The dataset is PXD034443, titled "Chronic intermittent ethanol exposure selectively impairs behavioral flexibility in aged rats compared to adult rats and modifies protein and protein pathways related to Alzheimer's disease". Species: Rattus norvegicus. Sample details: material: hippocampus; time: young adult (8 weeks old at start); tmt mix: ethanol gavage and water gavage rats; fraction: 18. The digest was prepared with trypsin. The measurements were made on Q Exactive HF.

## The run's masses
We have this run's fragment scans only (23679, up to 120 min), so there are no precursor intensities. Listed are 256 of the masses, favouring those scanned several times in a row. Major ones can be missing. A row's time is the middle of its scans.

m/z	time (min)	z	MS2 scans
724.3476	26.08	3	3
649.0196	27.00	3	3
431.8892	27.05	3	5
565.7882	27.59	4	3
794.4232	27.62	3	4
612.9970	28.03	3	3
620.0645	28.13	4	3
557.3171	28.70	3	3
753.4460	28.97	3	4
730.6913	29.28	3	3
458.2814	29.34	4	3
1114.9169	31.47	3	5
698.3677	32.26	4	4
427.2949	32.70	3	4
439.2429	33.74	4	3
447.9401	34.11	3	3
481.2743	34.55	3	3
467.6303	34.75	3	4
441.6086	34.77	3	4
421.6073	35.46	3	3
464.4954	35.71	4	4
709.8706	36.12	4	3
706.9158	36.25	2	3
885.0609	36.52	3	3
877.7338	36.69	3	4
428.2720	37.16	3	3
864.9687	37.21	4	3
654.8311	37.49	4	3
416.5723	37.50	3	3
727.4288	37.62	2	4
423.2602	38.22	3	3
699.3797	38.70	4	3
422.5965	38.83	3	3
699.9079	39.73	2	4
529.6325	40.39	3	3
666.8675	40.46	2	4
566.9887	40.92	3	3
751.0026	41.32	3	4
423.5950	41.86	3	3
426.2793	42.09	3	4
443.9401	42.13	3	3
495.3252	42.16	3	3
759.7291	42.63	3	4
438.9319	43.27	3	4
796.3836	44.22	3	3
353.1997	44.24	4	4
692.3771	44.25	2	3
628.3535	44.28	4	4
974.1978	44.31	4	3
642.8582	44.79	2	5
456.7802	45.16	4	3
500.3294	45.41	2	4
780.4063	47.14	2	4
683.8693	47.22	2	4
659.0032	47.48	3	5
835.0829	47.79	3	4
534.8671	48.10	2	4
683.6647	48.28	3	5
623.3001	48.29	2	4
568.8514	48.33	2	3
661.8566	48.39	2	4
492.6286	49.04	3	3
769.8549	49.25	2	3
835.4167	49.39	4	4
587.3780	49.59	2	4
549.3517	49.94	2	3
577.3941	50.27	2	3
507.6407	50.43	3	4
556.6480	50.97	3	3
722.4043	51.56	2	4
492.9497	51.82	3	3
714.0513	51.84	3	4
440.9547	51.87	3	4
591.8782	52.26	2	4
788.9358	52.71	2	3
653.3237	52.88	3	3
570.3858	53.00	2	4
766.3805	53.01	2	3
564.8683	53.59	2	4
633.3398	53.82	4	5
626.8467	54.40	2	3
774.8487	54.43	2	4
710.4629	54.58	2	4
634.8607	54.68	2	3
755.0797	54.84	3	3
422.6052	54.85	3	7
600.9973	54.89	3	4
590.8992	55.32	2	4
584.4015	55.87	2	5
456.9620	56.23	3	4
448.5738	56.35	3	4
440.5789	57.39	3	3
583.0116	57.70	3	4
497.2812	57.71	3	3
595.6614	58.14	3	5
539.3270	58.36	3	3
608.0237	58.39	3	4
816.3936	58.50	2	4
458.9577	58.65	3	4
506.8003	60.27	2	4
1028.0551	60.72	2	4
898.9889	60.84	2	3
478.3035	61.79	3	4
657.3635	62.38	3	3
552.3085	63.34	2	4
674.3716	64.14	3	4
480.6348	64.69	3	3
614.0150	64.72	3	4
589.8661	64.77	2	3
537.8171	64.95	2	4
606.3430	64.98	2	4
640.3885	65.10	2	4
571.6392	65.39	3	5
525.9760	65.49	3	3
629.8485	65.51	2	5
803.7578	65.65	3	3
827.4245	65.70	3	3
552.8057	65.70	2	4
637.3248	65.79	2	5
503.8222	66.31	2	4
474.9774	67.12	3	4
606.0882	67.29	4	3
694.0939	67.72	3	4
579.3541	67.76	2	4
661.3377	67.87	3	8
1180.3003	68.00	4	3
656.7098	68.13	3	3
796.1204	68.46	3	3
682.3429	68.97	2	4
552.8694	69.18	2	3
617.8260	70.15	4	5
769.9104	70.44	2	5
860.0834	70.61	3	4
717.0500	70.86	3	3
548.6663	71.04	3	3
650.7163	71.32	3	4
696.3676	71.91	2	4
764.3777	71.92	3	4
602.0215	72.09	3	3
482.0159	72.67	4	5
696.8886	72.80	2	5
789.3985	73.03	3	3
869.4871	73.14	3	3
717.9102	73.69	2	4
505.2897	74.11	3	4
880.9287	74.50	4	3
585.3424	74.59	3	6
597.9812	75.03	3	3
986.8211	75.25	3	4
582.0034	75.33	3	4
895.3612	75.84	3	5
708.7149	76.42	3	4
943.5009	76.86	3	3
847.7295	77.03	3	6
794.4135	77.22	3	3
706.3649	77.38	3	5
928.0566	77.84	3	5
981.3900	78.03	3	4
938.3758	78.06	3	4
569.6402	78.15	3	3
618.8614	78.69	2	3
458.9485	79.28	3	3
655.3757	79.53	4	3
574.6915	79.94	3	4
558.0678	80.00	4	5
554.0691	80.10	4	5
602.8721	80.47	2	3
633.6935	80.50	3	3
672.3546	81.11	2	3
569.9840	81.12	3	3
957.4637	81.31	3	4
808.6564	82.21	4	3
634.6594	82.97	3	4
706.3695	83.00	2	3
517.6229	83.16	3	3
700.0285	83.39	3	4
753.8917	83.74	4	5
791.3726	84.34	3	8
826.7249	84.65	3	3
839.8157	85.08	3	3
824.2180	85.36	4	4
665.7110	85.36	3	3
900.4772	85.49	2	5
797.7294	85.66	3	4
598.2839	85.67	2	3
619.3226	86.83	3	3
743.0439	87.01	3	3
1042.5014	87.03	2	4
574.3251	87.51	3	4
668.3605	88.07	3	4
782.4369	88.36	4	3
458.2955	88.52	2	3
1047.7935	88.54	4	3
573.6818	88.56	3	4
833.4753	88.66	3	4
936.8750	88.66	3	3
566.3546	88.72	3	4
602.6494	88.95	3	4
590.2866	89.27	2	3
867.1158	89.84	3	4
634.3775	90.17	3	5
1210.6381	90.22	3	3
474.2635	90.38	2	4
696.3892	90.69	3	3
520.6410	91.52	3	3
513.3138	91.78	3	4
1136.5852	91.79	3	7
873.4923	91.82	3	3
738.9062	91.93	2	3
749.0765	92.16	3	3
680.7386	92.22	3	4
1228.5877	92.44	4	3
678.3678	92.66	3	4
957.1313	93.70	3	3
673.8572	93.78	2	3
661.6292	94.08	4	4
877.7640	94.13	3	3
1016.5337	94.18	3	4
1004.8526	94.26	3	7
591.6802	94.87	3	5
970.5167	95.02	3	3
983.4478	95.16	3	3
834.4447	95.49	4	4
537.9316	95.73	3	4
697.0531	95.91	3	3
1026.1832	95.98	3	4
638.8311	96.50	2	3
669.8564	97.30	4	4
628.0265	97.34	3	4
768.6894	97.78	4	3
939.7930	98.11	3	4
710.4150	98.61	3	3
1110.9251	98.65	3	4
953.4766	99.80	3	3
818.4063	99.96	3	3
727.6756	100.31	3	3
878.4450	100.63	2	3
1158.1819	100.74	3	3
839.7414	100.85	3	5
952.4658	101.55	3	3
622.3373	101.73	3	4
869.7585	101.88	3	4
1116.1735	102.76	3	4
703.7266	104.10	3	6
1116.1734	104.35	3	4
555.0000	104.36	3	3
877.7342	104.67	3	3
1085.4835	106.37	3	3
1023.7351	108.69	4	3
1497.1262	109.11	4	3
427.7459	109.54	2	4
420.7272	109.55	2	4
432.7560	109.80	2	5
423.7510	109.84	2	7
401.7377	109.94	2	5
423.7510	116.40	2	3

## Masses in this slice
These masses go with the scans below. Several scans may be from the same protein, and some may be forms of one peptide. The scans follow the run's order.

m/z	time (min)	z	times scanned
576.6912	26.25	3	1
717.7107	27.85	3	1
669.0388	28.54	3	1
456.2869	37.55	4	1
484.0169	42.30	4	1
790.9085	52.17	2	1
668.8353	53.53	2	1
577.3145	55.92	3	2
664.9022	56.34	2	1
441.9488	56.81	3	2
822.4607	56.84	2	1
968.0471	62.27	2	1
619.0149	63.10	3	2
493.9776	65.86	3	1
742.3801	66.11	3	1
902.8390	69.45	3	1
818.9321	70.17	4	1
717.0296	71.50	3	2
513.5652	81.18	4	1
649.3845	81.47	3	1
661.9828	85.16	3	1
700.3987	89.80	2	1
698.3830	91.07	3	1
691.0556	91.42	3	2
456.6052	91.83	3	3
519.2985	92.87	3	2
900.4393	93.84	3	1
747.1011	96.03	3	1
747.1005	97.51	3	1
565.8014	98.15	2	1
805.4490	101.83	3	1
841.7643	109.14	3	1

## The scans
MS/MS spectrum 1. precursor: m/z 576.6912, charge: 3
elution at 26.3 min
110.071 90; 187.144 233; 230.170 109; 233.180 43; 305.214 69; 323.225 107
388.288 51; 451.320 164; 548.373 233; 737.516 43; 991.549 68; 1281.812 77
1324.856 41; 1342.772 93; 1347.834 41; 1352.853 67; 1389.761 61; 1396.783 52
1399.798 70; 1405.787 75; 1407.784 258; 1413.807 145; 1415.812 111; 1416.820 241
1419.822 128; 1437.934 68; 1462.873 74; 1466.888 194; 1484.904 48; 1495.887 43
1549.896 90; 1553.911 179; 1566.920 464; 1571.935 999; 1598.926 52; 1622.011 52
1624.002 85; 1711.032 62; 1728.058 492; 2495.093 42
Candidate sequences: {"(+304.21)-K(+304.21)K(+304.21)GPNANS": "very likely"}
Protein: Small ribosomal subunit protein eS30 (Fau, P62864)
What each peak is:
991.549: y7
737.516: b1 +(+304.21)-K(+304.21)
1437.934: b5
1728.058: parent
305.214: tag ion

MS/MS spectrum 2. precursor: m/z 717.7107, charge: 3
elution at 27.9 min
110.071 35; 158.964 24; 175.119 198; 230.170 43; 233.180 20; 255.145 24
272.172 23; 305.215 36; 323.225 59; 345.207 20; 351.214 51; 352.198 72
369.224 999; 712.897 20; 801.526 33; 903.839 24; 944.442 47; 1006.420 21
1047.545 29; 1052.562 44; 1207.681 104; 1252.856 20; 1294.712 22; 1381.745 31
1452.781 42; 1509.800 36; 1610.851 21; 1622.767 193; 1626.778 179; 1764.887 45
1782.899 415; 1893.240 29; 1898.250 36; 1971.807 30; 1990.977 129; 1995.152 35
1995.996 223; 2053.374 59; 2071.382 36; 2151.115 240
Candidate sequences: {"(+304.21)-PK(+304.21)EEDSSAGTGDPPR": "near certain"}
Protein: Ubiquitin carboxyl-terminal hydrolase (Usp5, A6ILL7)
What each peak is:
175.119: y1 +R
272.172: y2 +P
369.224: y3 +P
944.442: y10
1207.681: b5
1294.712: b6 +S
1381.745: b7 +S
1452.781: b8 +A
1509.800: b9 +G
1610.851: b10 +T
1782.899: b12 +GD
255.145: y2-NH3
351.214: y3-H2O
352.198: y3-NH3
1764.887: b12-H2O
2151.115: parent
305.215: tag ion

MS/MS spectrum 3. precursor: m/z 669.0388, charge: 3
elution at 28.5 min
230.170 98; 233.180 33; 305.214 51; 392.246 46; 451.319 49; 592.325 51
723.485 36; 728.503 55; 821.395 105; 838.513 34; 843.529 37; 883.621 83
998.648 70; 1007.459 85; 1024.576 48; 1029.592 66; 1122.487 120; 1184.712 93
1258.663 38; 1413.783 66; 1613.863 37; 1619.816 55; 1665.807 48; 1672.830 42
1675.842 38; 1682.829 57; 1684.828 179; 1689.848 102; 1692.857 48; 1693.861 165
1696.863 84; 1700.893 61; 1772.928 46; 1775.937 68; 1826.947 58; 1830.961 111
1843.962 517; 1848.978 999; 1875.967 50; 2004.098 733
Candidate sequences: {"(+304.21)-SAEGGDADDK(+304.21)K(+304.21)": "near certain"}
Protein: Plasma membrane calcium-transporting ATPase 2 (Atp2b2, P11506)
What each peak is:
451.319: y1 +K(+304.21)
883.621: y2 +K(+304.21)
998.648: y3 +D
1184.712: y5 +AD
1413.783: y8 +GGD
1613.863: y10 +AE
392.246: b1 +(+304.21)-S
592.325: b3 +AE
821.395: b6 +GGD
1007.459: b8 +AD
1122.487: b9 +D
305.214: tag ion

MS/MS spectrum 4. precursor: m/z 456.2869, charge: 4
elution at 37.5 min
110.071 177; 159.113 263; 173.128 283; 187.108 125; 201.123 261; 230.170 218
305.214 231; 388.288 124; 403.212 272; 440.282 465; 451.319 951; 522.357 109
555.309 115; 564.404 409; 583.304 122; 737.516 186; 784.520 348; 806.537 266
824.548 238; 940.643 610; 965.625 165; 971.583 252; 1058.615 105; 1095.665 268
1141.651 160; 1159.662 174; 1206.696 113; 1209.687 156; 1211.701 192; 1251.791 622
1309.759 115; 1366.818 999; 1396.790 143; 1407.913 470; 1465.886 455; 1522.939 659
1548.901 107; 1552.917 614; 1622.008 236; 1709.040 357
Candidate sequences: {"(+304.21)-K(+304.21)SM(+15.99)STVIK(+304.21)": "toss-up", "(+304.21)-K(+304.21)SM(+15.99)STVLK(+304.21)": "toss-up"}
The sequence fits with Ile and with Leu.
Protein: Plasma membrane calcium-transporting ATPase 2 (Atp2b2, P11506) (or a close relative)
What each peak is (best match):
451.319: y1 +K(+304.21)
564.404: y2 +I
737.516: b1 +(+304.21)-K(+304.21)
824.548: b2 +S
971.583: b3 +M(+15.99)
1058.615: b4 +S
1159.662: b5 +T
806.537: b2-H2O
1095.665: b5-CH4SO
1141.651: b5-H2O
305.214: tag ion

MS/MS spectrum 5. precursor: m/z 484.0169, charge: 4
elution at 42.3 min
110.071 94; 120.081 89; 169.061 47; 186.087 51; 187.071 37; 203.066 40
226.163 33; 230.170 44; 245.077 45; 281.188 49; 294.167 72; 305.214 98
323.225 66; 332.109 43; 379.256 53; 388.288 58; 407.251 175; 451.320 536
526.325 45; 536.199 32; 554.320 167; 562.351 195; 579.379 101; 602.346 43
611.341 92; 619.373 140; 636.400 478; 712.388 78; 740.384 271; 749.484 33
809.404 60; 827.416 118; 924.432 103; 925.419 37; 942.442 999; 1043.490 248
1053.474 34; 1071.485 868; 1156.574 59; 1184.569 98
Candidate sequences: {"RHIFGESDELIGQK(+304.21)": "near certain"}
Protein: Triosephosphate isomerase (Tpi1, P48500)
What each peak is:
451.320: y1 +K(+304.21)
226.163: y1^2+
579.379: y2 +Q
636.400: y3 +G
749.484: y4 +I
294.167: b2 +RH
407.251: b3 +I
554.320: b4 +F
611.341: b5 +G
740.384: b6 +E
827.416: b7 +S
942.442: b8 +D
1071.485: b9 +E
1184.569: b10 +L
562.351: y2-NH3
619.373: y3-NH3
809.404: b7-H2O
924.432: b8-H2O
925.419: b8-NH3
1053.474: b9-H2O
379.256: a3
526.325: a4
712.388: a6
1043.490: a9
1156.574: a10
169.061: internal GE-H2O
186.087: internal GQ
187.071: internal GE
203.066: internal SD
245.077: internal DE
332.109: internal ESD
110.071: Imm-H
120.081: Imm-F
305.214: tag ion

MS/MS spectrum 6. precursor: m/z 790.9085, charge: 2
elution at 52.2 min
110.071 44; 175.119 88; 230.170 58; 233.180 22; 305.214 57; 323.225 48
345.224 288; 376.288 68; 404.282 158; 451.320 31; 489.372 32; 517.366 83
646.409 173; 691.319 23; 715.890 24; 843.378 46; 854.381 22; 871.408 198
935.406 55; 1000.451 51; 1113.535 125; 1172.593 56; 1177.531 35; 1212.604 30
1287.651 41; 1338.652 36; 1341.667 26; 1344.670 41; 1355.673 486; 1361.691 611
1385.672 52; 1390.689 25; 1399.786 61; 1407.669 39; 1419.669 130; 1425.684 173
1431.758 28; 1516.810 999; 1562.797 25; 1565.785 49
Candidate sequences: {"(+304.21)-VIEPM(+15.99)AC(+57.02)DGLR": "near certain"}
Protein: Plasma membrane calcium-transporting ATPase 2 (Atp2b2, P11506)
What each peak is:
175.119: y1 +R
345.224: y3 +GL
691.319: y6 +AC(+57.02)D
935.406: y8 +PM(+15.99)
1177.531: y10 +IE
404.282: b1 +(+304.21)-V
517.366: b2 +I
646.409: b3 +E
871.408: y8-CH4SO
1000.451: y9-CH4SO
1113.535: y10-CH4SO
1172.593: b8-CH4SO
376.288: a1
489.372: a2
305.214: tag ion

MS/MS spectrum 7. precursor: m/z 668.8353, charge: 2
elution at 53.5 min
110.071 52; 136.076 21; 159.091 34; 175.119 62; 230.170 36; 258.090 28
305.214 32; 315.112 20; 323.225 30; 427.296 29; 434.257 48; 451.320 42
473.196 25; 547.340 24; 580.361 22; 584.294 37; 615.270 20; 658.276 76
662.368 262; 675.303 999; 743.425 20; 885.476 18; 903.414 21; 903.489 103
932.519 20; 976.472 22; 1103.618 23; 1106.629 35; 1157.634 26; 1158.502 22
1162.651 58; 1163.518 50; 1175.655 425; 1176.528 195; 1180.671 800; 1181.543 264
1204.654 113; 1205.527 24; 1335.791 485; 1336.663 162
Candidate sequences: {"(+304.21)-EIDPC(+57.02)GWR": "very likely"}
Protein: Striatin interacting protein 2 (Strip2, A0A8I6G7M4)
What each peak is:
175.119: y1 +R
675.303: y5
903.414: y7 +ID
434.257: b1 +(+304.21)-E
547.340: b2 +I
662.368: b3 +D
976.472: b6 +PC(+57.02)G
658.276: y5-NH3
1336.663: parent
315.112: internal PC(+57.02)G
159.091: Imm-W
305.214: tag ion

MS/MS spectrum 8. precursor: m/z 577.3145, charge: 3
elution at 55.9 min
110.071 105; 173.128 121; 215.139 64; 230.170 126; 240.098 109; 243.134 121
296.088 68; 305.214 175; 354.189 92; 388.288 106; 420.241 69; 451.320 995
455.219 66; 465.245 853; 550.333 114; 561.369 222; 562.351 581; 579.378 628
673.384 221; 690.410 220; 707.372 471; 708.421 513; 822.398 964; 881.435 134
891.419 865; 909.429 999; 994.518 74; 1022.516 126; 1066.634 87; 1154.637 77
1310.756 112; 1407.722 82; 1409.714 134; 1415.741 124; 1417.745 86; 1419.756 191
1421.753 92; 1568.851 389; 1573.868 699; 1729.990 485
Candidate sequences: {"(+304.21)-C(+57.02)LEDSLEQK(+304.21)": "near certain"}
Protein: Reticulon-4 (Rtn4, Q9JK11)
What each peak is:
451.320: y1 +K(+304.21)
579.378: y2 +Q
708.421: y3 +E
465.245: b1 +(+304.21)-C(+57.02)
707.372: b3 +LE
822.398: b4 +D
909.429: b5 +S
1022.516: b6 +L
561.369: y2-H2O
562.351: y2-NH3
690.410: y3-H2O
891.419: b5-H2O
550.333: a2
881.435: a5
994.518: a6
215.139: internal LE-CO
243.134: internal LE
305.214: tag ion

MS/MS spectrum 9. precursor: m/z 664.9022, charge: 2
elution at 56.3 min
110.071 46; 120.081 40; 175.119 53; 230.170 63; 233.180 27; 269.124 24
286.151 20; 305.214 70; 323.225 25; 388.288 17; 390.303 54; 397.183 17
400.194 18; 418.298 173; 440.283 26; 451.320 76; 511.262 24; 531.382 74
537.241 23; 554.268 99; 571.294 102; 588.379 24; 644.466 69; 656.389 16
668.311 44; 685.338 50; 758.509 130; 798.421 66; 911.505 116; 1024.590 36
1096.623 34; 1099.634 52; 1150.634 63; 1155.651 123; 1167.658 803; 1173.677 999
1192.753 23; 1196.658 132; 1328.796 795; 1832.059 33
Candidate sequences: {"(+304.21)-LLLNPGNQR": "near certain"}
Protein: Tyrosine-protein kinase Yes (Yes1, F1LM93)
What each peak is:
175.119: y1 +R
571.294: y5
286.151: y5^2+
685.338: y6 +N
798.421: y7 +L
911.505: y8 +L
418.298: b1 +(+304.21)-L
531.382: b2 +L
644.466: b3 +L
758.509: b4 +N
400.194: y3-NH3
554.268: y5-NH3
668.311: y6-NH3
390.303: a1
656.389: parent-NH3^2+
1328.796: parent
269.124: internal NPG
397.183: internal PGNQ
305.214: tag ion

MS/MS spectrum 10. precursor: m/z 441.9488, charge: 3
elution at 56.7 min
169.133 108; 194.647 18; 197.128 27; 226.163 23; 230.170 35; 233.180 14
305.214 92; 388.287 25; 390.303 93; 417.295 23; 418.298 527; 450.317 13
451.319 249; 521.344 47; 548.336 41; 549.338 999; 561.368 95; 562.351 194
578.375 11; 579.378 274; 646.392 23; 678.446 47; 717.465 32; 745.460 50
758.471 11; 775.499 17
Candidate sequences: {"(+304.21)-LMPVAGK(+304.21)": "likely", "(+304.21)-LMVPAGK(+304.21)": "long shot"}
The order of two neighbouring residues is in doubt.
What each peak is (best match):
451.319: y1 +K(+304.21)
226.163: y1^2+
579.378: y3 +AG
678.446: y4 +V
775.499: y5 +P
418.298: b1 +(+304.21)-L
549.338: b2 +M
646.392: b3 +P
745.460: b4 +V
561.368: y3-H2O
562.351: y3-NH3
758.471: y5-NH3
390.303: a1
521.344: a2
717.465: a4
169.133: internal PV-CO
197.128: internal PV
305.214: tag ion

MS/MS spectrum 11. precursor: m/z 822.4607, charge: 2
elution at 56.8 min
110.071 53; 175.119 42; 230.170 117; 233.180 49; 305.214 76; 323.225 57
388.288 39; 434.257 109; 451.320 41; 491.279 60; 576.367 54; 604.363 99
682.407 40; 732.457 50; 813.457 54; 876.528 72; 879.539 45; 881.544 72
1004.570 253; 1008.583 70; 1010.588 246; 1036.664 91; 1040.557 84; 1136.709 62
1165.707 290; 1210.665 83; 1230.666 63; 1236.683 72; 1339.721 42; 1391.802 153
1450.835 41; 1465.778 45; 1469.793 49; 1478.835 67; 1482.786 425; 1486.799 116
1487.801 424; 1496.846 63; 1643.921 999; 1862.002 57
Candidate sequences: {"(+304.21)-EGIK(+304.21)EPESF": "near certain"}
Protein: Reticulon-4 (Rtn4, Q9JK11)
What each peak is:
1040.557: y6
1210.665: y8 +GI
434.257: b1 +(+304.21)-E
491.279: b2 +G
604.363: b3 +I
1036.664: b4 +K(+304.21)
1165.707: b5 +E
1391.802: b7 +PE
1478.835: b8 +S
576.367: a3
1450.835: a8
813.457: parent-H2O^2+
1643.921: parent
732.457: internal GIK(+304.21)E
305.214: tag ion

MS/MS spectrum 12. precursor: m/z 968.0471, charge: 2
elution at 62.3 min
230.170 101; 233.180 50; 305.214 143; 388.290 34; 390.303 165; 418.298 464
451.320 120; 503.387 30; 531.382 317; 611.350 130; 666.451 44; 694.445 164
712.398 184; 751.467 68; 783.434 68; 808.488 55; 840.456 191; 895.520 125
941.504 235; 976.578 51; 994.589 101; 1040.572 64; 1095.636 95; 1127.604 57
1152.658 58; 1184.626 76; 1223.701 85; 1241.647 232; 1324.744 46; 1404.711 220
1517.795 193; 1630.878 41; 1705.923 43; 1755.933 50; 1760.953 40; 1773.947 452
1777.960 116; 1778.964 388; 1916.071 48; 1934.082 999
Candidate sequences: {"(+304.21)-IIYGGSVTGATC(+57.02)K(+304.21)": "near certain"}
Protein: Triosephosphate isomerase (Tpi1, P48500)
What each peak is:
451.320: y1 +K(+304.21)
611.350: y2 +C(+57.02)
712.398: y3 +T
783.434: y4 +A
840.456: y5 +G
941.504: y6 +T
1040.572: y7 +V
1127.604: y8 +S
1184.626: y9 +G
1241.647: y10 +G
1404.711: y11 +Y
1517.795: y12 +I
418.298: b1 +(+304.21)-I
531.382: b2 +I
694.445: b3 +Y
751.467: b4 +G
808.488: b5 +G
895.520: b6 +S
994.589: b7 +V
1095.636: b8 +T
1152.658: b9 +G
1223.701: b10 +A
1324.744: b11 +T
976.578: b7-H2O
390.303: a1
503.387: a2
666.451: a3
305.214: tag ion

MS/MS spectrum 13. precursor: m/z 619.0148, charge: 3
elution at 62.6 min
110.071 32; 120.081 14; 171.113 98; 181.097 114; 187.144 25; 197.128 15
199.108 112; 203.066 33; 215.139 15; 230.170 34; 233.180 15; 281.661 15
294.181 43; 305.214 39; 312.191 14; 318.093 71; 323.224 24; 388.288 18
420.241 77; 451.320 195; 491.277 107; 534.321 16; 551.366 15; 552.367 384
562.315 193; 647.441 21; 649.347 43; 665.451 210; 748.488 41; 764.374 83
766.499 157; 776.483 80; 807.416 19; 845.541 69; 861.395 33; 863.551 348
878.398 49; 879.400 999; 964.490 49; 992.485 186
Candidate sequences: {"(+304.21)-DAASN(+0.98)DIPTLTK(+304.21)": "near certain"}
Protein: Reticulon-4 (Rtn4, Q9JK11)
What each peak is:
451.320: y1 +K(+304.21)
552.367: y2 +T
665.451: y3 +L
766.499: y4 +T
863.551: y5 +P
420.241: b1 +(+304.21)-D
491.277: b2 +A
562.315: b3 +A
649.347: b4 +S
764.374: b5 +N(+0.98)
879.400: b6 +D
992.485: b7 +I
647.441: y3-H2O
748.488: y4-H2O
845.541: y5-H2O
861.395: b6-H2O
534.321: a3
964.490: a7
171.113: internal PT-CO
181.097: internal PT-H2O
187.144: internal TL-CO
197.128: internal TL-H2O
199.108: internal PT
203.066: internal SN(+0.98)
215.139: internal TL
294.181: internal IPT-H2O
312.191: internal IPT
318.093: internal SN(+0.98)D
305.214: tag ion

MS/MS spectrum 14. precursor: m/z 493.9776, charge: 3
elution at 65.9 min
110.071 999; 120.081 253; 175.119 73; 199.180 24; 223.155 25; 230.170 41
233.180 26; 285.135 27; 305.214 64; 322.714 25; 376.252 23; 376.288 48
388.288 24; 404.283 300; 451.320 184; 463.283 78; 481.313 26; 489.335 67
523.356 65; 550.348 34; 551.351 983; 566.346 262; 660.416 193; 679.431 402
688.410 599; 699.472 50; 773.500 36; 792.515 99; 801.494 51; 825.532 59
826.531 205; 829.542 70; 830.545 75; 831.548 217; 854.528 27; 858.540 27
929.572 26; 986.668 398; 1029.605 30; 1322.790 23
Candidate sequences: {"(+304.21)-VFHILDK(+304.21)": "near certain"}
Protein: Parvalbumin alpha (Pvalb, P02625)
What each peak is:
451.320: y1 +K(+304.21)
566.346: y2 +D
679.431: y3 +L
792.515: y4 +I
929.572: y5 +H
404.283: b1 +(+304.21)-V
551.351: b2 +F
688.410: b3 +H
801.494: b4 +I
1029.605: b6 +LD
376.288: a1
523.356: a2
660.416: a3
773.500: a4
285.135: internal FH
110.071: Imm-H
120.081: Imm-F
305.214: tag ion

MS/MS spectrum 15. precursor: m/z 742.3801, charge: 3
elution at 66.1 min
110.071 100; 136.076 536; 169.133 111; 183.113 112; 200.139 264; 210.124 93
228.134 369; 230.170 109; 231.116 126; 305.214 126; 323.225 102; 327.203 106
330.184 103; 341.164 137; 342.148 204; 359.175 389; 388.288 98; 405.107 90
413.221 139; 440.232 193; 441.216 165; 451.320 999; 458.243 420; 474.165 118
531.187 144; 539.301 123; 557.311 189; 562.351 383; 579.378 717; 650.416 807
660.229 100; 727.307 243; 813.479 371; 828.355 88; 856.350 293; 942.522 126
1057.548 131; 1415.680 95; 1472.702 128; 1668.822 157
Candidate sequences: {"QVMVVPVGPTC(+57.02)DEYAQK(+304.21)": "near certain"}
Protein: Threonine--tRNA ligase 1, cytoplasmic (Tars1, Q5XHY5)
What each peak is:
451.320: y1 +K(+304.21)
579.378: y2 +Q
650.416: y3 +A
813.479: y4 +Y
942.522: y5 +E
1057.548: y6 +D
1415.680: y9 +PTC(+57.02)
1472.702: y10 +G
1668.822: y12 +PV
228.134: b2 +QV
359.175: b3 +M
458.243: b4 +V
557.311: b5 +V
562.351: y2-NH3
210.124: b2-H2O
341.164: b3-H2O
342.148: b3-NH3
440.232: b4-H2O
441.216: b4-NH3
539.301: b5-H2O
200.139: a2
231.116: internal VM
330.184: internal VMV
405.107: internal C(+57.02)DE
474.165: internal PTC(+57.02)D
136.076: Imm-Y
305.214: tag ion

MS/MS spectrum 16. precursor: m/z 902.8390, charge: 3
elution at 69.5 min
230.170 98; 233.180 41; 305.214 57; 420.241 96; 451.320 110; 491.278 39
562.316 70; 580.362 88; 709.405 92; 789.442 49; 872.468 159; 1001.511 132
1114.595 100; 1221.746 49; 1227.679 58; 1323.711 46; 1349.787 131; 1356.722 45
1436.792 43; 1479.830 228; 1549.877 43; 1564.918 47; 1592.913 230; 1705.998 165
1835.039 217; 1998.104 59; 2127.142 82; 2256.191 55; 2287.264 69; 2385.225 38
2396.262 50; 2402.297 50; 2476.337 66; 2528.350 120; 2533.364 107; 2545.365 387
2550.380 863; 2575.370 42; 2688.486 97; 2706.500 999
Candidate sequences: {"(+304.21)-DAALNK(+304.21)EELLEYEEK(+304.21)": "near certain"}
Protein: Ubiquitin carboxyl-terminal hydrolase (Usp5, A6ILL7)
What each peak is:
451.320: y1 +K(+304.21)
580.362: y2 +E
709.405: y3 +E
872.468: y4 +Y
1001.511: y5 +E
1114.595: y6 +L
1227.679: y7 +L
1356.722: y8 +E
2287.264: y14
420.241: b1 +(+304.21)-D
491.278: b2 +A
562.316: b3 +A
789.442: b5 +LN
1221.746: b6 +K(+304.21)
1479.830: b8 +EE
1592.913: b9 +L
1705.998: b10 +L
1835.039: b11 +E
1998.104: b12 +Y
2127.142: b13 +E
2256.191: b14 +E
1564.918: a9
2706.500: parent
305.214: tag ion

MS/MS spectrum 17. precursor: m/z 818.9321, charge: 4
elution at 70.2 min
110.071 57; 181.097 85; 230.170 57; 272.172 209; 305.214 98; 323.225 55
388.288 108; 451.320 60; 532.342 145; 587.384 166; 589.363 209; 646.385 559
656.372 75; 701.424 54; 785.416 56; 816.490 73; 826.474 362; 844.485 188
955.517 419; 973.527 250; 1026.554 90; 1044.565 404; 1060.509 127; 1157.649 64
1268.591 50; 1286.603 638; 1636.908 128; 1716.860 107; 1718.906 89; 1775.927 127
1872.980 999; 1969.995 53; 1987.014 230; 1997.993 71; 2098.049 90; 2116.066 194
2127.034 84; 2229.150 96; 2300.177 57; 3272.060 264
Candidate sequences: {"(+304.21)-GGLGGPTEALENPGK(+304.21)PEGSMEAALEPR": "near certain"}
Protein: Paxillin (Pxn, A0A8I6AAE7)
What each peak is:
272.172: y2 +PR
656.372: y6
785.416: y7 +E
1060.509: y10 +GSM
1286.603: y12 +PE
1718.906: y13 +K(+304.21)
1775.927: y14 +G
1872.980: y15 +P
1987.014: y16 +N
2116.066: y17 +E
2229.150: y18 +L
2300.177: y19 +A
532.342: b3 +(+304.21)-GGL
589.363: b4 +G
646.385: b5 +G
844.485: b7 +PT
973.527: b8 +E
1044.565: b9 +A
1157.649: b10 +L
1268.591: y12-H2O
1969.995: y16-NH3
2098.049: y17-H2O
826.474: b7-H2O
955.517: b8-H2O
1026.554: b9-H2O
816.490: a7
587.384: internal PGK(+304.21)
701.424: internal NPGK(+304.21)
305.214: tag ion

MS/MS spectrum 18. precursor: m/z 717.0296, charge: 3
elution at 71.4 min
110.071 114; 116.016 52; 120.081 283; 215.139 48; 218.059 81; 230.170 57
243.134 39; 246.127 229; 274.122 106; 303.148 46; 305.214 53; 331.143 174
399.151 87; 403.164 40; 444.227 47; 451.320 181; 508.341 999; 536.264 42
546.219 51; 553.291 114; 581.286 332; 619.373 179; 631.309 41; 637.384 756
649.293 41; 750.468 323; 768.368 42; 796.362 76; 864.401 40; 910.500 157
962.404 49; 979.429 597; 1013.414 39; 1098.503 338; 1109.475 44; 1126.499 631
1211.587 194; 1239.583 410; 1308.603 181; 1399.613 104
Candidate sequences: {"C(+57.02)GILHPGEDFLC(+57.02)LEGK(+304.21)": "likely", "C(+57.02)GIIHPGEDFLC(+57.02)LEGK(+304.21)": "long shot"}
The sequence fits with Ile and with Leu.
Protein: Plasma membrane calcium-transporting ATPase 2 (Atp2b2, P11506) (or a close relative)
What each peak is (best match):
451.320: y1 +K(+304.21)
508.341: y2 +G
637.384: y3 +E
750.468: y4 +L
910.500: y5 +C(+57.02)
218.059: b2 +C(+57.02)G
331.143: b3 +I
444.227: b4 +L
581.286: b5 +H
864.401: b8 +PGE
979.429: b9 +D
1126.499: b10 +F
1239.583: b11 +L
1399.613: b12 +C(+57.02)
619.373: y3-H2O
303.148: a3
553.291: a5
1098.503: a10
1211.587: a11
215.139: internal LE-CO
243.134: internal LE
246.127: internal LC(+57.02)-CO
274.122: internal LC(+57.02)
399.151: internal PGED
403.164: internal C(+57.02)LE
546.219: internal PGEDF
110.071: Imm-H
120.081: Imm-F
305.214: tag ion

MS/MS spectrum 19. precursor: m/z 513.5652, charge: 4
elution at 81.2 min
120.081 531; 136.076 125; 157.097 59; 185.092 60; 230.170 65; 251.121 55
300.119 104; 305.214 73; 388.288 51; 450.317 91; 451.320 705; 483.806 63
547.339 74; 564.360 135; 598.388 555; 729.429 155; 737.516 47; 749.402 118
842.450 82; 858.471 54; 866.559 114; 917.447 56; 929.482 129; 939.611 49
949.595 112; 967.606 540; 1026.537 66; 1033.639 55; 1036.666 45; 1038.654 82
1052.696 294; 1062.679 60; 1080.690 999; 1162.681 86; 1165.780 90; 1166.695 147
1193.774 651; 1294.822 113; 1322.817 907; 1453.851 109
Candidate sequences: {"(+304.21)-K(+304.21)ETLLEMFK(+304.21)": "near certain"}
Protein: Threonine--tRNA ligase 1, cytoplasmic (Tars1, Q5XHY5)
What each peak is:
451.320: y1 +K(+304.21)
598.388: y2 +F
729.429: y3 +M
858.471: y4 +E
737.516: b1 +(+304.21)-K(+304.21)
866.559: b2 +E
967.606: b3 +T
1080.690: b4 +L
1193.774: b5 +L
1322.817: b6 +E
1453.851: b7 +M
949.595: b3-H2O
1062.679: b4-H2O
939.611: a3
1052.696: a4
1165.780: a5
1294.822: a6
120.081: Imm-F
305.214: tag ion

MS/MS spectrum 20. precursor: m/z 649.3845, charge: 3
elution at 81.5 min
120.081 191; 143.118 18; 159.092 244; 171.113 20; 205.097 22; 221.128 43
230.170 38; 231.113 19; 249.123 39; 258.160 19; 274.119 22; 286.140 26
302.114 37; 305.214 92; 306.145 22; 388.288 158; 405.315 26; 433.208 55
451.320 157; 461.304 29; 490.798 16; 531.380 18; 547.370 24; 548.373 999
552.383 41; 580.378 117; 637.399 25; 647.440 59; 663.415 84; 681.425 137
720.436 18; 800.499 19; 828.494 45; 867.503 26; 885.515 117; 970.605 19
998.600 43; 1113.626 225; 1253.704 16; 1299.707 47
Candidate sequences: {"K(+304.21)FTFGLDWVPK(+304.21)": "very likely"}
Protein: Ubiquitin carboxyl-terminal hydrolase (Usp5, A6ILL7)
What each peak is:
451.320: y1 +K(+304.21)
548.373: y2 +P
647.440: y3 +V
580.378: b2 +K(+304.21)F
681.425: b3 +T
828.494: b4 +F
885.515: b5 +G
998.600: b6 +L
1113.626: b7 +D
1299.707: b8 +W
663.415: b3-H2O
867.503: b5-H2O
490.798: b6-H2O^2+
405.315: a1
552.383: a2
800.499: a4
970.605: a6
143.118: internal GL-CO
171.113: internal GL
205.097: internal FG
221.128: internal FT-CO
231.113: internal FT-H2O
249.123: internal FT
274.119: internal DW-CO
286.140: internal GLD
302.114: internal DW
306.145: internal TFG
433.208: internal FGLD
120.081: Imm-F
159.092: Imm-W
305.214: tag ion

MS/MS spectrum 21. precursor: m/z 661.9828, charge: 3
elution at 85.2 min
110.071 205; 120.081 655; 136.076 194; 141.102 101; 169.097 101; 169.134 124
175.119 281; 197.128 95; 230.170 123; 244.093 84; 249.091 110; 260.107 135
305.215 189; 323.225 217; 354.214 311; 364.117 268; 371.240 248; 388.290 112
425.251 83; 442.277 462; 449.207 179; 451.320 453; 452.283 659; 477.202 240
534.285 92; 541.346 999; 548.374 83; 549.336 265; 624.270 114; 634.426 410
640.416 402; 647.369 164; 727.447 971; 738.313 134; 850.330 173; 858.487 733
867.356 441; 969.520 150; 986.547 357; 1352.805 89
Candidate sequences: {"TM(+15.99)DIFNEMQMSVVAPVR": "near certain"}
Protein: Reticulon-4 (Rtn4, Q9JK11)
What each peak is:
175.119: y1 +R
371.240: y3 +PV
442.277: y4 +A
541.346: y5 +V
640.416: y6 +V
727.447: y7 +S
858.487: y8 +M
986.547: y9 +Q
249.091: b2 +TM(+15.99)
364.117: b3 +D
477.202: b4 +I
624.270: b5 +F
738.313: b6 +N
867.356: b7 +E
354.214: y3-NH3
425.251: y4-NH3
969.520: y9-NH3
850.330: b7-NH3
449.207: a4
141.102: internal AP-CO
169.097: internal AP
169.134: internal PV-CO
197.128: internal PV
244.093: internal NE
260.107: internal MQ
120.081: Imm-F

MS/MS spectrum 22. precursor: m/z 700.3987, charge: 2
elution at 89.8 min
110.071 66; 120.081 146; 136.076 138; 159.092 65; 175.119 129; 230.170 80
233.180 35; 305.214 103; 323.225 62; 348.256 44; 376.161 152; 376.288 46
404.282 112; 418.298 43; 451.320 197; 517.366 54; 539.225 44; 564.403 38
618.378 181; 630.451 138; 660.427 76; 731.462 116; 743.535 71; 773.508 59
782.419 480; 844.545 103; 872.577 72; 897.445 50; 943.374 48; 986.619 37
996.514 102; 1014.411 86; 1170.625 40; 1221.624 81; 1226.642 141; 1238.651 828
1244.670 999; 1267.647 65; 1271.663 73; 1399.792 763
Candidate sequences: {"(+304.21)-VVDLLYW(+31.99)R": "very likely"}
Protein: Reticulon-4 (Rtn4, Q9JK11)
What each peak is:
175.119: y1 +R
782.419: y5
897.445: y6 +D
996.514: y7 +V
404.282: b1 +(+304.21)-V
618.378: b3 +VD
731.462: b4 +L
844.545: b5 +L
376.161: y2-NH3
539.225: y3-NH3
376.288: a1
1399.792: parent
136.076: Imm-Y
159.092: Imm-W
305.214: tag ion

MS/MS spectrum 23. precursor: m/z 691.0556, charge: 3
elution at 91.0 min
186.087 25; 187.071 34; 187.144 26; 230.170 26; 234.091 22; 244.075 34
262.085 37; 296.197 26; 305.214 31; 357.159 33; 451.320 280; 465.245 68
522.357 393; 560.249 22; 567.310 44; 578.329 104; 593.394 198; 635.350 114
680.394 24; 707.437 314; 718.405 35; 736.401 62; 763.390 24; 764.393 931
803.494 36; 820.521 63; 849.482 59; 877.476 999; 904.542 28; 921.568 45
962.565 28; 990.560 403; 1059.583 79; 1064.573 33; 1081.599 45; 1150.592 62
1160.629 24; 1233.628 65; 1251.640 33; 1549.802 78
Candidate sequences: {"(+304.21)-C(+57.02)LGELIC(+57.02)TLNAAK(+304.21)": "near certain"}
Protein: Triosephosphate isomerase (Tpi1, P48500)
What each peak is:
451.320: y1 +K(+304.21)
522.357: y2 +A
593.394: y3 +A
707.437: y4 +N
820.521: y5 +L
921.568: y6 +T
1081.599: y7 +C(+57.02)
465.245: b1 +(+304.21)-C(+57.02)
578.329: b2 +L
635.350: b3 +G
764.393: b4 +E
877.476: b5 +L
990.560: b6 +I
1150.592: b7 +C(+57.02)
1251.640: b8 +T
1549.802: b11 +LNA
803.494: y5-NH3
904.542: y6-NH3
1064.573: y7-NH3
1233.628: b8-H2O
736.401: a4
849.482: a5
962.565: a6
186.087: internal NA
187.071: internal GE
234.091: internal C(+57.02)T-CO
244.075: internal C(+57.02)T-H2O
262.085: internal C(+57.02)T
305.214: tag ion

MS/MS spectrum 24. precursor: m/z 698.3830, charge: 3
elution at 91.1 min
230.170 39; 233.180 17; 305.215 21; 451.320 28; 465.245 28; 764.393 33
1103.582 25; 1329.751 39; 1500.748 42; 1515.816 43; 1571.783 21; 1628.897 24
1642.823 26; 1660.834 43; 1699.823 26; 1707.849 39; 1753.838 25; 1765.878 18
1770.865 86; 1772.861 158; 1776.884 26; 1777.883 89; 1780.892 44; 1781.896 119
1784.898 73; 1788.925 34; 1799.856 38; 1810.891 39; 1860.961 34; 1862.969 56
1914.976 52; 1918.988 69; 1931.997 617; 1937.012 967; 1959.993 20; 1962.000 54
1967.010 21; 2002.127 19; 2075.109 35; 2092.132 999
Candidate sequences: not identified

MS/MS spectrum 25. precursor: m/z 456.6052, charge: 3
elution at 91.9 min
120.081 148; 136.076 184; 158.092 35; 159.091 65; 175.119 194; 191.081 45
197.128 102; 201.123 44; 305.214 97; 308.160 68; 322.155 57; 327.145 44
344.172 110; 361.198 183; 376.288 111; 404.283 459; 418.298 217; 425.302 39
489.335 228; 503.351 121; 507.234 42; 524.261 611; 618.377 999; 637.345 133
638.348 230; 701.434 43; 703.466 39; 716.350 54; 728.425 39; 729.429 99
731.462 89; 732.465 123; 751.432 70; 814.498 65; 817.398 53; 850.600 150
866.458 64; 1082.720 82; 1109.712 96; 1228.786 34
Relative to scan 22, this peptide measures about 31.99 Da lighter. The peaks in common include that scan's b1, b3, b4 and y1.
Candidate sequences: {"(+304.21)-VVDLLYWR": "near certain"}
Protein: Reticulon-4 (Rtn4, Q9JK11)
What each peak is:
175.119: y1 +R
361.198: y2 +W
524.261: y3 +Y
637.345: y4 +L
404.283: b1 +(+304.21)-V
503.351: b2 +V
618.377: b3 +D
731.462: b4 +L
158.092: y1-NH3
344.172: y2-NH3
507.234: y3-NH3
376.288: a1
703.466: a4
136.076: Imm-Y
159.091: Imm-W
305.214: tag ion

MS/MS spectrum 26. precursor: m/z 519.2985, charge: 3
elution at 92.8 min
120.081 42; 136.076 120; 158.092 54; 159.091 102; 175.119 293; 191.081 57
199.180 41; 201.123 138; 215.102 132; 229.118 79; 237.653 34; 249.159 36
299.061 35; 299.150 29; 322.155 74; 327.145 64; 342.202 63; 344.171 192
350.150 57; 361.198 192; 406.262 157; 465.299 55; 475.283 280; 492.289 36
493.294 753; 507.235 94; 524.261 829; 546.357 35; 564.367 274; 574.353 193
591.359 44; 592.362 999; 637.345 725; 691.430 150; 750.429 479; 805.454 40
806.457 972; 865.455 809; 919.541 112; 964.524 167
Compared with scan 25, the neutral mass is about 188.08 Da heavier. The peaks in common include scan 25's y1, y2, y3 and y4. Moved by the same mass: scan 25's b1 to 592.362 (b3 here), b2 to 691.430 (b4 here), b3 to 806.457 (b5 here), b4 to 919.541 (b6 here).
Candidate sequences: {"(+304.21)-TSVVDLLYWR": "near certain"}
Protein: Reticulon-4 (Rtn4, Q9JK11)
What each peak is:
175.119: y1 +R
361.198: y2 +W
524.261: y3 +Y
637.345: y4 +L
750.429: y5 +L
865.455: y6 +D
964.524: y7 +V
406.262: b1 +(+304.21)-T
493.294: b2 +S
592.362: b3 +V
691.430: b4 +V
806.457: b5 +D
919.541: b6 +L
158.092: y1-NH3
344.171: y2-NH3
507.235: y3-NH3
475.283: b2-H2O
574.353: b3-H2O
465.299: a2
564.367: a3
201.123: internal DL-CO
215.102: internal VD
229.118: internal DL
322.155: internal YW-CO
342.202: internal DLL
350.150: internal YW
136.076: Imm-Y
159.091: Imm-W

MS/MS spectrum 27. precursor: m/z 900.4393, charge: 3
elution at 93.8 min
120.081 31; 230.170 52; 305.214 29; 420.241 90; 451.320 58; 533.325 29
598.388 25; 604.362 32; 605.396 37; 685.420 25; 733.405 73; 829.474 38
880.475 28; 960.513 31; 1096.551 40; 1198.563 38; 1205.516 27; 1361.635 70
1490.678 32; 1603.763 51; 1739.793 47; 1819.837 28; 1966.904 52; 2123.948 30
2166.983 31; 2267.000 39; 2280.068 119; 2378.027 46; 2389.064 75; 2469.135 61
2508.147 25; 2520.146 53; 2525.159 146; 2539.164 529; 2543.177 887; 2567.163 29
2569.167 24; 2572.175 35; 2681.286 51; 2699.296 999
Candidate sequences: none found

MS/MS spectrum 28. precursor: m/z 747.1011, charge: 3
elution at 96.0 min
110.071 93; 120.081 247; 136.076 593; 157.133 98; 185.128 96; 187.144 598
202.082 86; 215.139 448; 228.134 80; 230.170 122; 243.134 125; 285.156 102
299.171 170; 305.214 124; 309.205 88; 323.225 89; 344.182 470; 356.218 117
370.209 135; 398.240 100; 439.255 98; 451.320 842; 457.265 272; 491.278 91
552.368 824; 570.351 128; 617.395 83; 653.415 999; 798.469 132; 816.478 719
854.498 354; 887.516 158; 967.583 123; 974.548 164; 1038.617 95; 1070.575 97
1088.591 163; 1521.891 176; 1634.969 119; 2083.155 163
Candidate sequences: {"TLELLVNAIAINSAYTTK(+304.21)": "near certain"}
Protein: Plasma membrane calcium-transporting ATPase 2 (Atp2b2, P11506)
What each peak is:
451.320: y1 +K(+304.21)
552.368: y2 +T
653.415: y3 +T
816.478: y4 +Y
887.516: y5 +A
974.548: y6 +S
1088.591: y7 +N
215.139: b2 +TL
344.182: b3 +E
457.265: b4 +L
570.351: b5 +L
854.498: b8 +VNA
967.583: b9 +I
1038.617: b10 +A
798.469: y4-H2O
1070.575: y7-H2O
439.255: b4-H2O
187.144: a2
157.133: internal AI-CO
185.128: internal AI
202.082: internal NS
228.134: internal IN
243.134: internal LE
285.156: internal VNA
299.171: internal NAI
356.218: internal LEL
370.209: internal NAIA
398.240: internal LVNA
136.076: Imm-Y
305.214: tag ion

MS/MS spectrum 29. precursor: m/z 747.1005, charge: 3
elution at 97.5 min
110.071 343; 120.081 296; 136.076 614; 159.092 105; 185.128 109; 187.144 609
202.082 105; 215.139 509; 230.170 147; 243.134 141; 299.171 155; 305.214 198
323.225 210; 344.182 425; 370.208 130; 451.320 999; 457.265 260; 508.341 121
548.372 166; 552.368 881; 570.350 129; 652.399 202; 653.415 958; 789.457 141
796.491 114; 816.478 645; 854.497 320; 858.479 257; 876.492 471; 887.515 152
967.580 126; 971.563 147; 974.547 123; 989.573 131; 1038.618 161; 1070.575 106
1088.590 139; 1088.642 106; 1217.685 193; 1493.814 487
Same precursor as scan 28. The peaks in common include that scan's b10, y1, y2, y3, y4, y5, y6 and y7.
Candidate sequences: {"TLELLVNAIAINSAYTTK(+304.21)": "near certain"}
Protein: Plasma membrane calcium-transporting ATPase 2 (Atp2b2, P11506)
What each peak is:
451.320: y1 +K(+304.21)
552.368: y2 +T
653.415: y3 +T
816.478: y4 +Y
887.515: y5 +A
974.547: y6 +S
1088.590: y7 +N
215.139: b2 +TL
344.182: b3 +E
457.265: b4 +L
570.350: b5 +L
854.497: b8 +VNA
967.580: b9 +I
1038.618: b10 +A
1070.575: y7-H2O
187.144: a2
185.128: internal AI
202.082: internal NS
243.134: internal LE
299.171: internal NAI
370.208: internal NAIA
136.076: Imm-Y
305.214: tag ion

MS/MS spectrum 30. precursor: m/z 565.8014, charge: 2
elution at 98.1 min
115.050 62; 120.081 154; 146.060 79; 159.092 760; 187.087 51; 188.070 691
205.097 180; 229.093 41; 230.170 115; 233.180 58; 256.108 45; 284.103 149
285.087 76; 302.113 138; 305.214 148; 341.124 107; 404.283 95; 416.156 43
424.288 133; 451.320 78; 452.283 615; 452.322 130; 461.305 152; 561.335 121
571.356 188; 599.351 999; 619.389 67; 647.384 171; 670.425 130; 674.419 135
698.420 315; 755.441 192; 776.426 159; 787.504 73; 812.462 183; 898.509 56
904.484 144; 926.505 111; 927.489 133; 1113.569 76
Candidate sequences: {"(+304.21)-FFVGGNW": "near certain"}
Protein: Triosephosphate isomerase (Tpi1, P48500)
What each peak is:
205.097: y1 +W
452.283: b1 +(+304.21)-F
599.351: b2 +F
698.420: b3 +V
755.441: b4 +G
812.462: b5 +G
926.505: b6 +N
187.087: y1-H2O
302.113: y2-NH3
416.156: y4-NH3
424.288: a1
571.356: a2
670.425: a3
898.509: a6
115.050: internal GG
229.093: internal GGN
120.081: Imm-F
159.092: Imm-W
305.214: tag ion

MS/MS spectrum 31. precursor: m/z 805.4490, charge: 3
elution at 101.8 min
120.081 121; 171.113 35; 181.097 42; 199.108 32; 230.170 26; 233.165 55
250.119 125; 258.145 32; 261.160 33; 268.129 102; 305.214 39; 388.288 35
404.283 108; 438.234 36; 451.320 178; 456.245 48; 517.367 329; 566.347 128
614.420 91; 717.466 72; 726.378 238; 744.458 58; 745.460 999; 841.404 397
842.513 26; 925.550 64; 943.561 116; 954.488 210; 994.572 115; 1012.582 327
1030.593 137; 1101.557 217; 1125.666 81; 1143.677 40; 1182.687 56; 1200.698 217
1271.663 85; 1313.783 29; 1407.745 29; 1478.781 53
Candidate sequences: {"(+304.21)-VLPMPTSIGIFLDC(+57.02)DK(+304.21)": "near certain"}
Protein: RING-type E3 ubiquitin transferase (Trim36, F1LY63)
What each peak is:
451.320: y1 +K(+304.21)
566.347: y2 +D
726.378: y3 +C(+57.02)
841.404: y4 +D
954.488: y5 +L
1101.557: y6 +F
1271.663: y8 +GI
404.283: b1 +(+304.21)-V
517.367: b2 +L
614.420: b3 +P
745.460: b4 +M
842.513: b5 +P
943.561: b6 +T
1030.593: b7 +S
1143.677: b8 +I
1200.698: b9 +G
1313.783: b10 +I
925.550: b6-H2O
1012.582: b7-H2O
1125.666: b8-H2O
1182.687: b9-H2O
717.466: a4
171.113: internal IG
181.097: internal PT-H2O
199.108: internal PT
233.165: internal IF-CO
258.145: internal SIG
261.160: internal IF
456.245: internal PTSIG
120.081: Imm-F
305.214: tag ion

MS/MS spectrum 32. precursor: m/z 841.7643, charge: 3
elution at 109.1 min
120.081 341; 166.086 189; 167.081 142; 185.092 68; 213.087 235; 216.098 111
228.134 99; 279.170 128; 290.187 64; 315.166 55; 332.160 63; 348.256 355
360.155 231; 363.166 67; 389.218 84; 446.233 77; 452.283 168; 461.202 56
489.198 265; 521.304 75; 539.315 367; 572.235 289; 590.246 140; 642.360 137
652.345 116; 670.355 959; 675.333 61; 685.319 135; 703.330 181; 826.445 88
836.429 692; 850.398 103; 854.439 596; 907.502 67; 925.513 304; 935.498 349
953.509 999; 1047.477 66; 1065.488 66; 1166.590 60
Candidate sequences: {"(+304.21)-FSMPSVPDFETLFSQVQLF": "very likely"}
Protein: COP9 signalosome complex subunit 3 (Cops3, Q68FW9)
What each peak is:
166.086: y1 +F
279.170: y2 +L
452.283: b1 +(+304.21)-F
539.315: b2 +S
670.355: b3 +M
854.439: b5 +PS
953.509: b6 +V
389.218: y3-H2O
521.304: b2-H2O
652.345: b3-H2O
836.429: b5-H2O
935.498: b6-H2O
642.360: a3
826.445: a5
925.513: a6
167.081: internal PS-H2O
185.092: internal PS
213.087: internal PD
216.098: internal SQ
228.134: internal QV
315.166: internal SQV
360.155: internal PDF
363.166: internal FSQ
489.198: internal PDFE
590.246: internal PDFET
703.330: internal PDFETL
120.081: Imm-F

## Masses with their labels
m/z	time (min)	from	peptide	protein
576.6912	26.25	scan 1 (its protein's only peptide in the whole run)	(+304.21)-K(+304.21)K(+304.21)GPNANS	Fau (rests on one peptide)
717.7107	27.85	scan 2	(+304.21)-PK(+304.21)EEDSSAGTGDPPR	Usp5
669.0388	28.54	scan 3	(+304.21)-SAEGGDADDK(+304.21)K(+304.21)	Atp2b2
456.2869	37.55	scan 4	(+304.21)-K(+304.21)SM(+15.99)STVIK(+304.21) (I or L uncertain)	Atp2b2 (or a close relative)
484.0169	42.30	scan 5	RHIFGESDELIGQK(+304.21)	Tpi1
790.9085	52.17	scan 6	(+304.21)-VIEPM(+15.99)AC(+57.02)DGLR	Atp2b2
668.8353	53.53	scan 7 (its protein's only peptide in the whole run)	(+304.21)-EIDPC(+57.02)GWR	Strip2 (rests on one peptide)
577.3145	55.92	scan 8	(+304.21)-C(+57.02)LEDSLEQK(+304.21)	Rtn4
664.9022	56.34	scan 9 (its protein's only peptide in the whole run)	(+304.21)-LLLNPGNQR	Yes1 (rests on one peptide)
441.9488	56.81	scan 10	(+304.21)-LMPVAGK(+304.21) (uncertain)	-
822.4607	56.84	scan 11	(+304.21)-EGIK(+304.21)EPESF	Rtn4
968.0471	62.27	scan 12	(+304.21)-IIYGGSVTGATC(+57.02)K(+304.21)	Tpi1
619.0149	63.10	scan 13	(+304.21)-DAASN(+0.98)DIPTLTK(+304.21)	Rtn4
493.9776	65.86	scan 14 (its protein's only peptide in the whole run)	(+304.21)-VFHILDK(+304.21)	Pvalb (rests on one peptide)
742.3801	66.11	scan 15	QVMVVPVGPTC(+57.02)DEYAQK(+304.21)	Tars1
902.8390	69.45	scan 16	(+304.21)-DAALNK(+304.21)EELLEYEEK(+304.21)	Usp5
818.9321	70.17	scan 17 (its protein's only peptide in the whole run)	(+304.21)-GGLGGPTEALENPGK(+304.21)PEGSMEAALEPR	Pxn (rests on one peptide)
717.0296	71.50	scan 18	C(+57.02)GILHPGEDFLC(+57.02)LEGK(+304.21) (I or L uncertain)	Atp2b2 (or a close relative)
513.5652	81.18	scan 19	(+304.21)-K(+304.21)ETLLEMFK(+304.21)	Tars1
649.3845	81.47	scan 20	K(+304.21)FTFGLDWVPK(+304.21)	Usp5
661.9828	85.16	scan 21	TM(+15.99)DIFNEMQMSVVAPVR	Rtn4
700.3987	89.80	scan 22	(+304.21)-VVDLLYW(+31.99)R	Rtn4
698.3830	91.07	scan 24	unknown	-
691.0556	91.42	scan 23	(+304.21)-C(+57.02)LGELIC(+57.02)TLNAAK(+304.21)	Tpi1
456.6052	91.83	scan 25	(+304.21)-VVDLLYWR	Rtn4
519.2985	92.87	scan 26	(+304.21)-TSVVDLLYWR	Rtn4
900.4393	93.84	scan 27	unknown	-
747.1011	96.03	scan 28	TLELLVNAIAINSAYTTK(+304.21)	Atp2b2
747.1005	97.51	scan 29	TLELLVNAIAINSAYTTK(+304.21)	Atp2b2
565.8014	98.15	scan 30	(+304.21)-FFVGGNW	Tpi1
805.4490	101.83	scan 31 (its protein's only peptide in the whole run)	(+304.21)-VLPMPTSIGIFLDC(+57.02)DK(+304.21)	Trim36 (rests on one peptide)
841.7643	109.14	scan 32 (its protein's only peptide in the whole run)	(+304.21)-FSMPSVPDFETLFSQVQLF	Cops3 (rests on one peptide)

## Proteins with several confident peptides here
- Scans 2, 16 and 20: 3 peptides of Ubiquitin carboxyl-terminal hydrolase (Usp5, A6ILL7). These scans cover residues 79-93, 494-508 and 575-585 of its 858 residues.
- Scans 3, 4, 6, 18, 28 and 29: 5 peptides of Plasma membrane calcium-transporting ATPase 2 (Atp2b2, P11506). These scans cover residues 364-374, 534-551, 607-614, 660-670 and 745-760 of its 1243 residues. 2 of the peptides could also come from a close relative.
- Scans 5, 12, 23 and 30: 4 peptides of Triosephosphate isomerase (Tpi1, P48500). These scans cover residues 7-13, 21-33, 100-113 and 207-219 of its 249 residues.
- Scans 8, 11, 13, 21, 22, 25 and 26: 6 peptides of Reticulon-4 (Rtn4, Q9JK11). These scans cover residues 347-363, 403-411, 652-660, 787-798 and 974-983 of its 1163 residues.
- Scans 15 and 19: 2 peptides of Threonine--tRNA ligase 1, cytoplasmic (Tars1, Q5XHY5). These scans cover residues 195-203 and 592-608 of its 695 residues.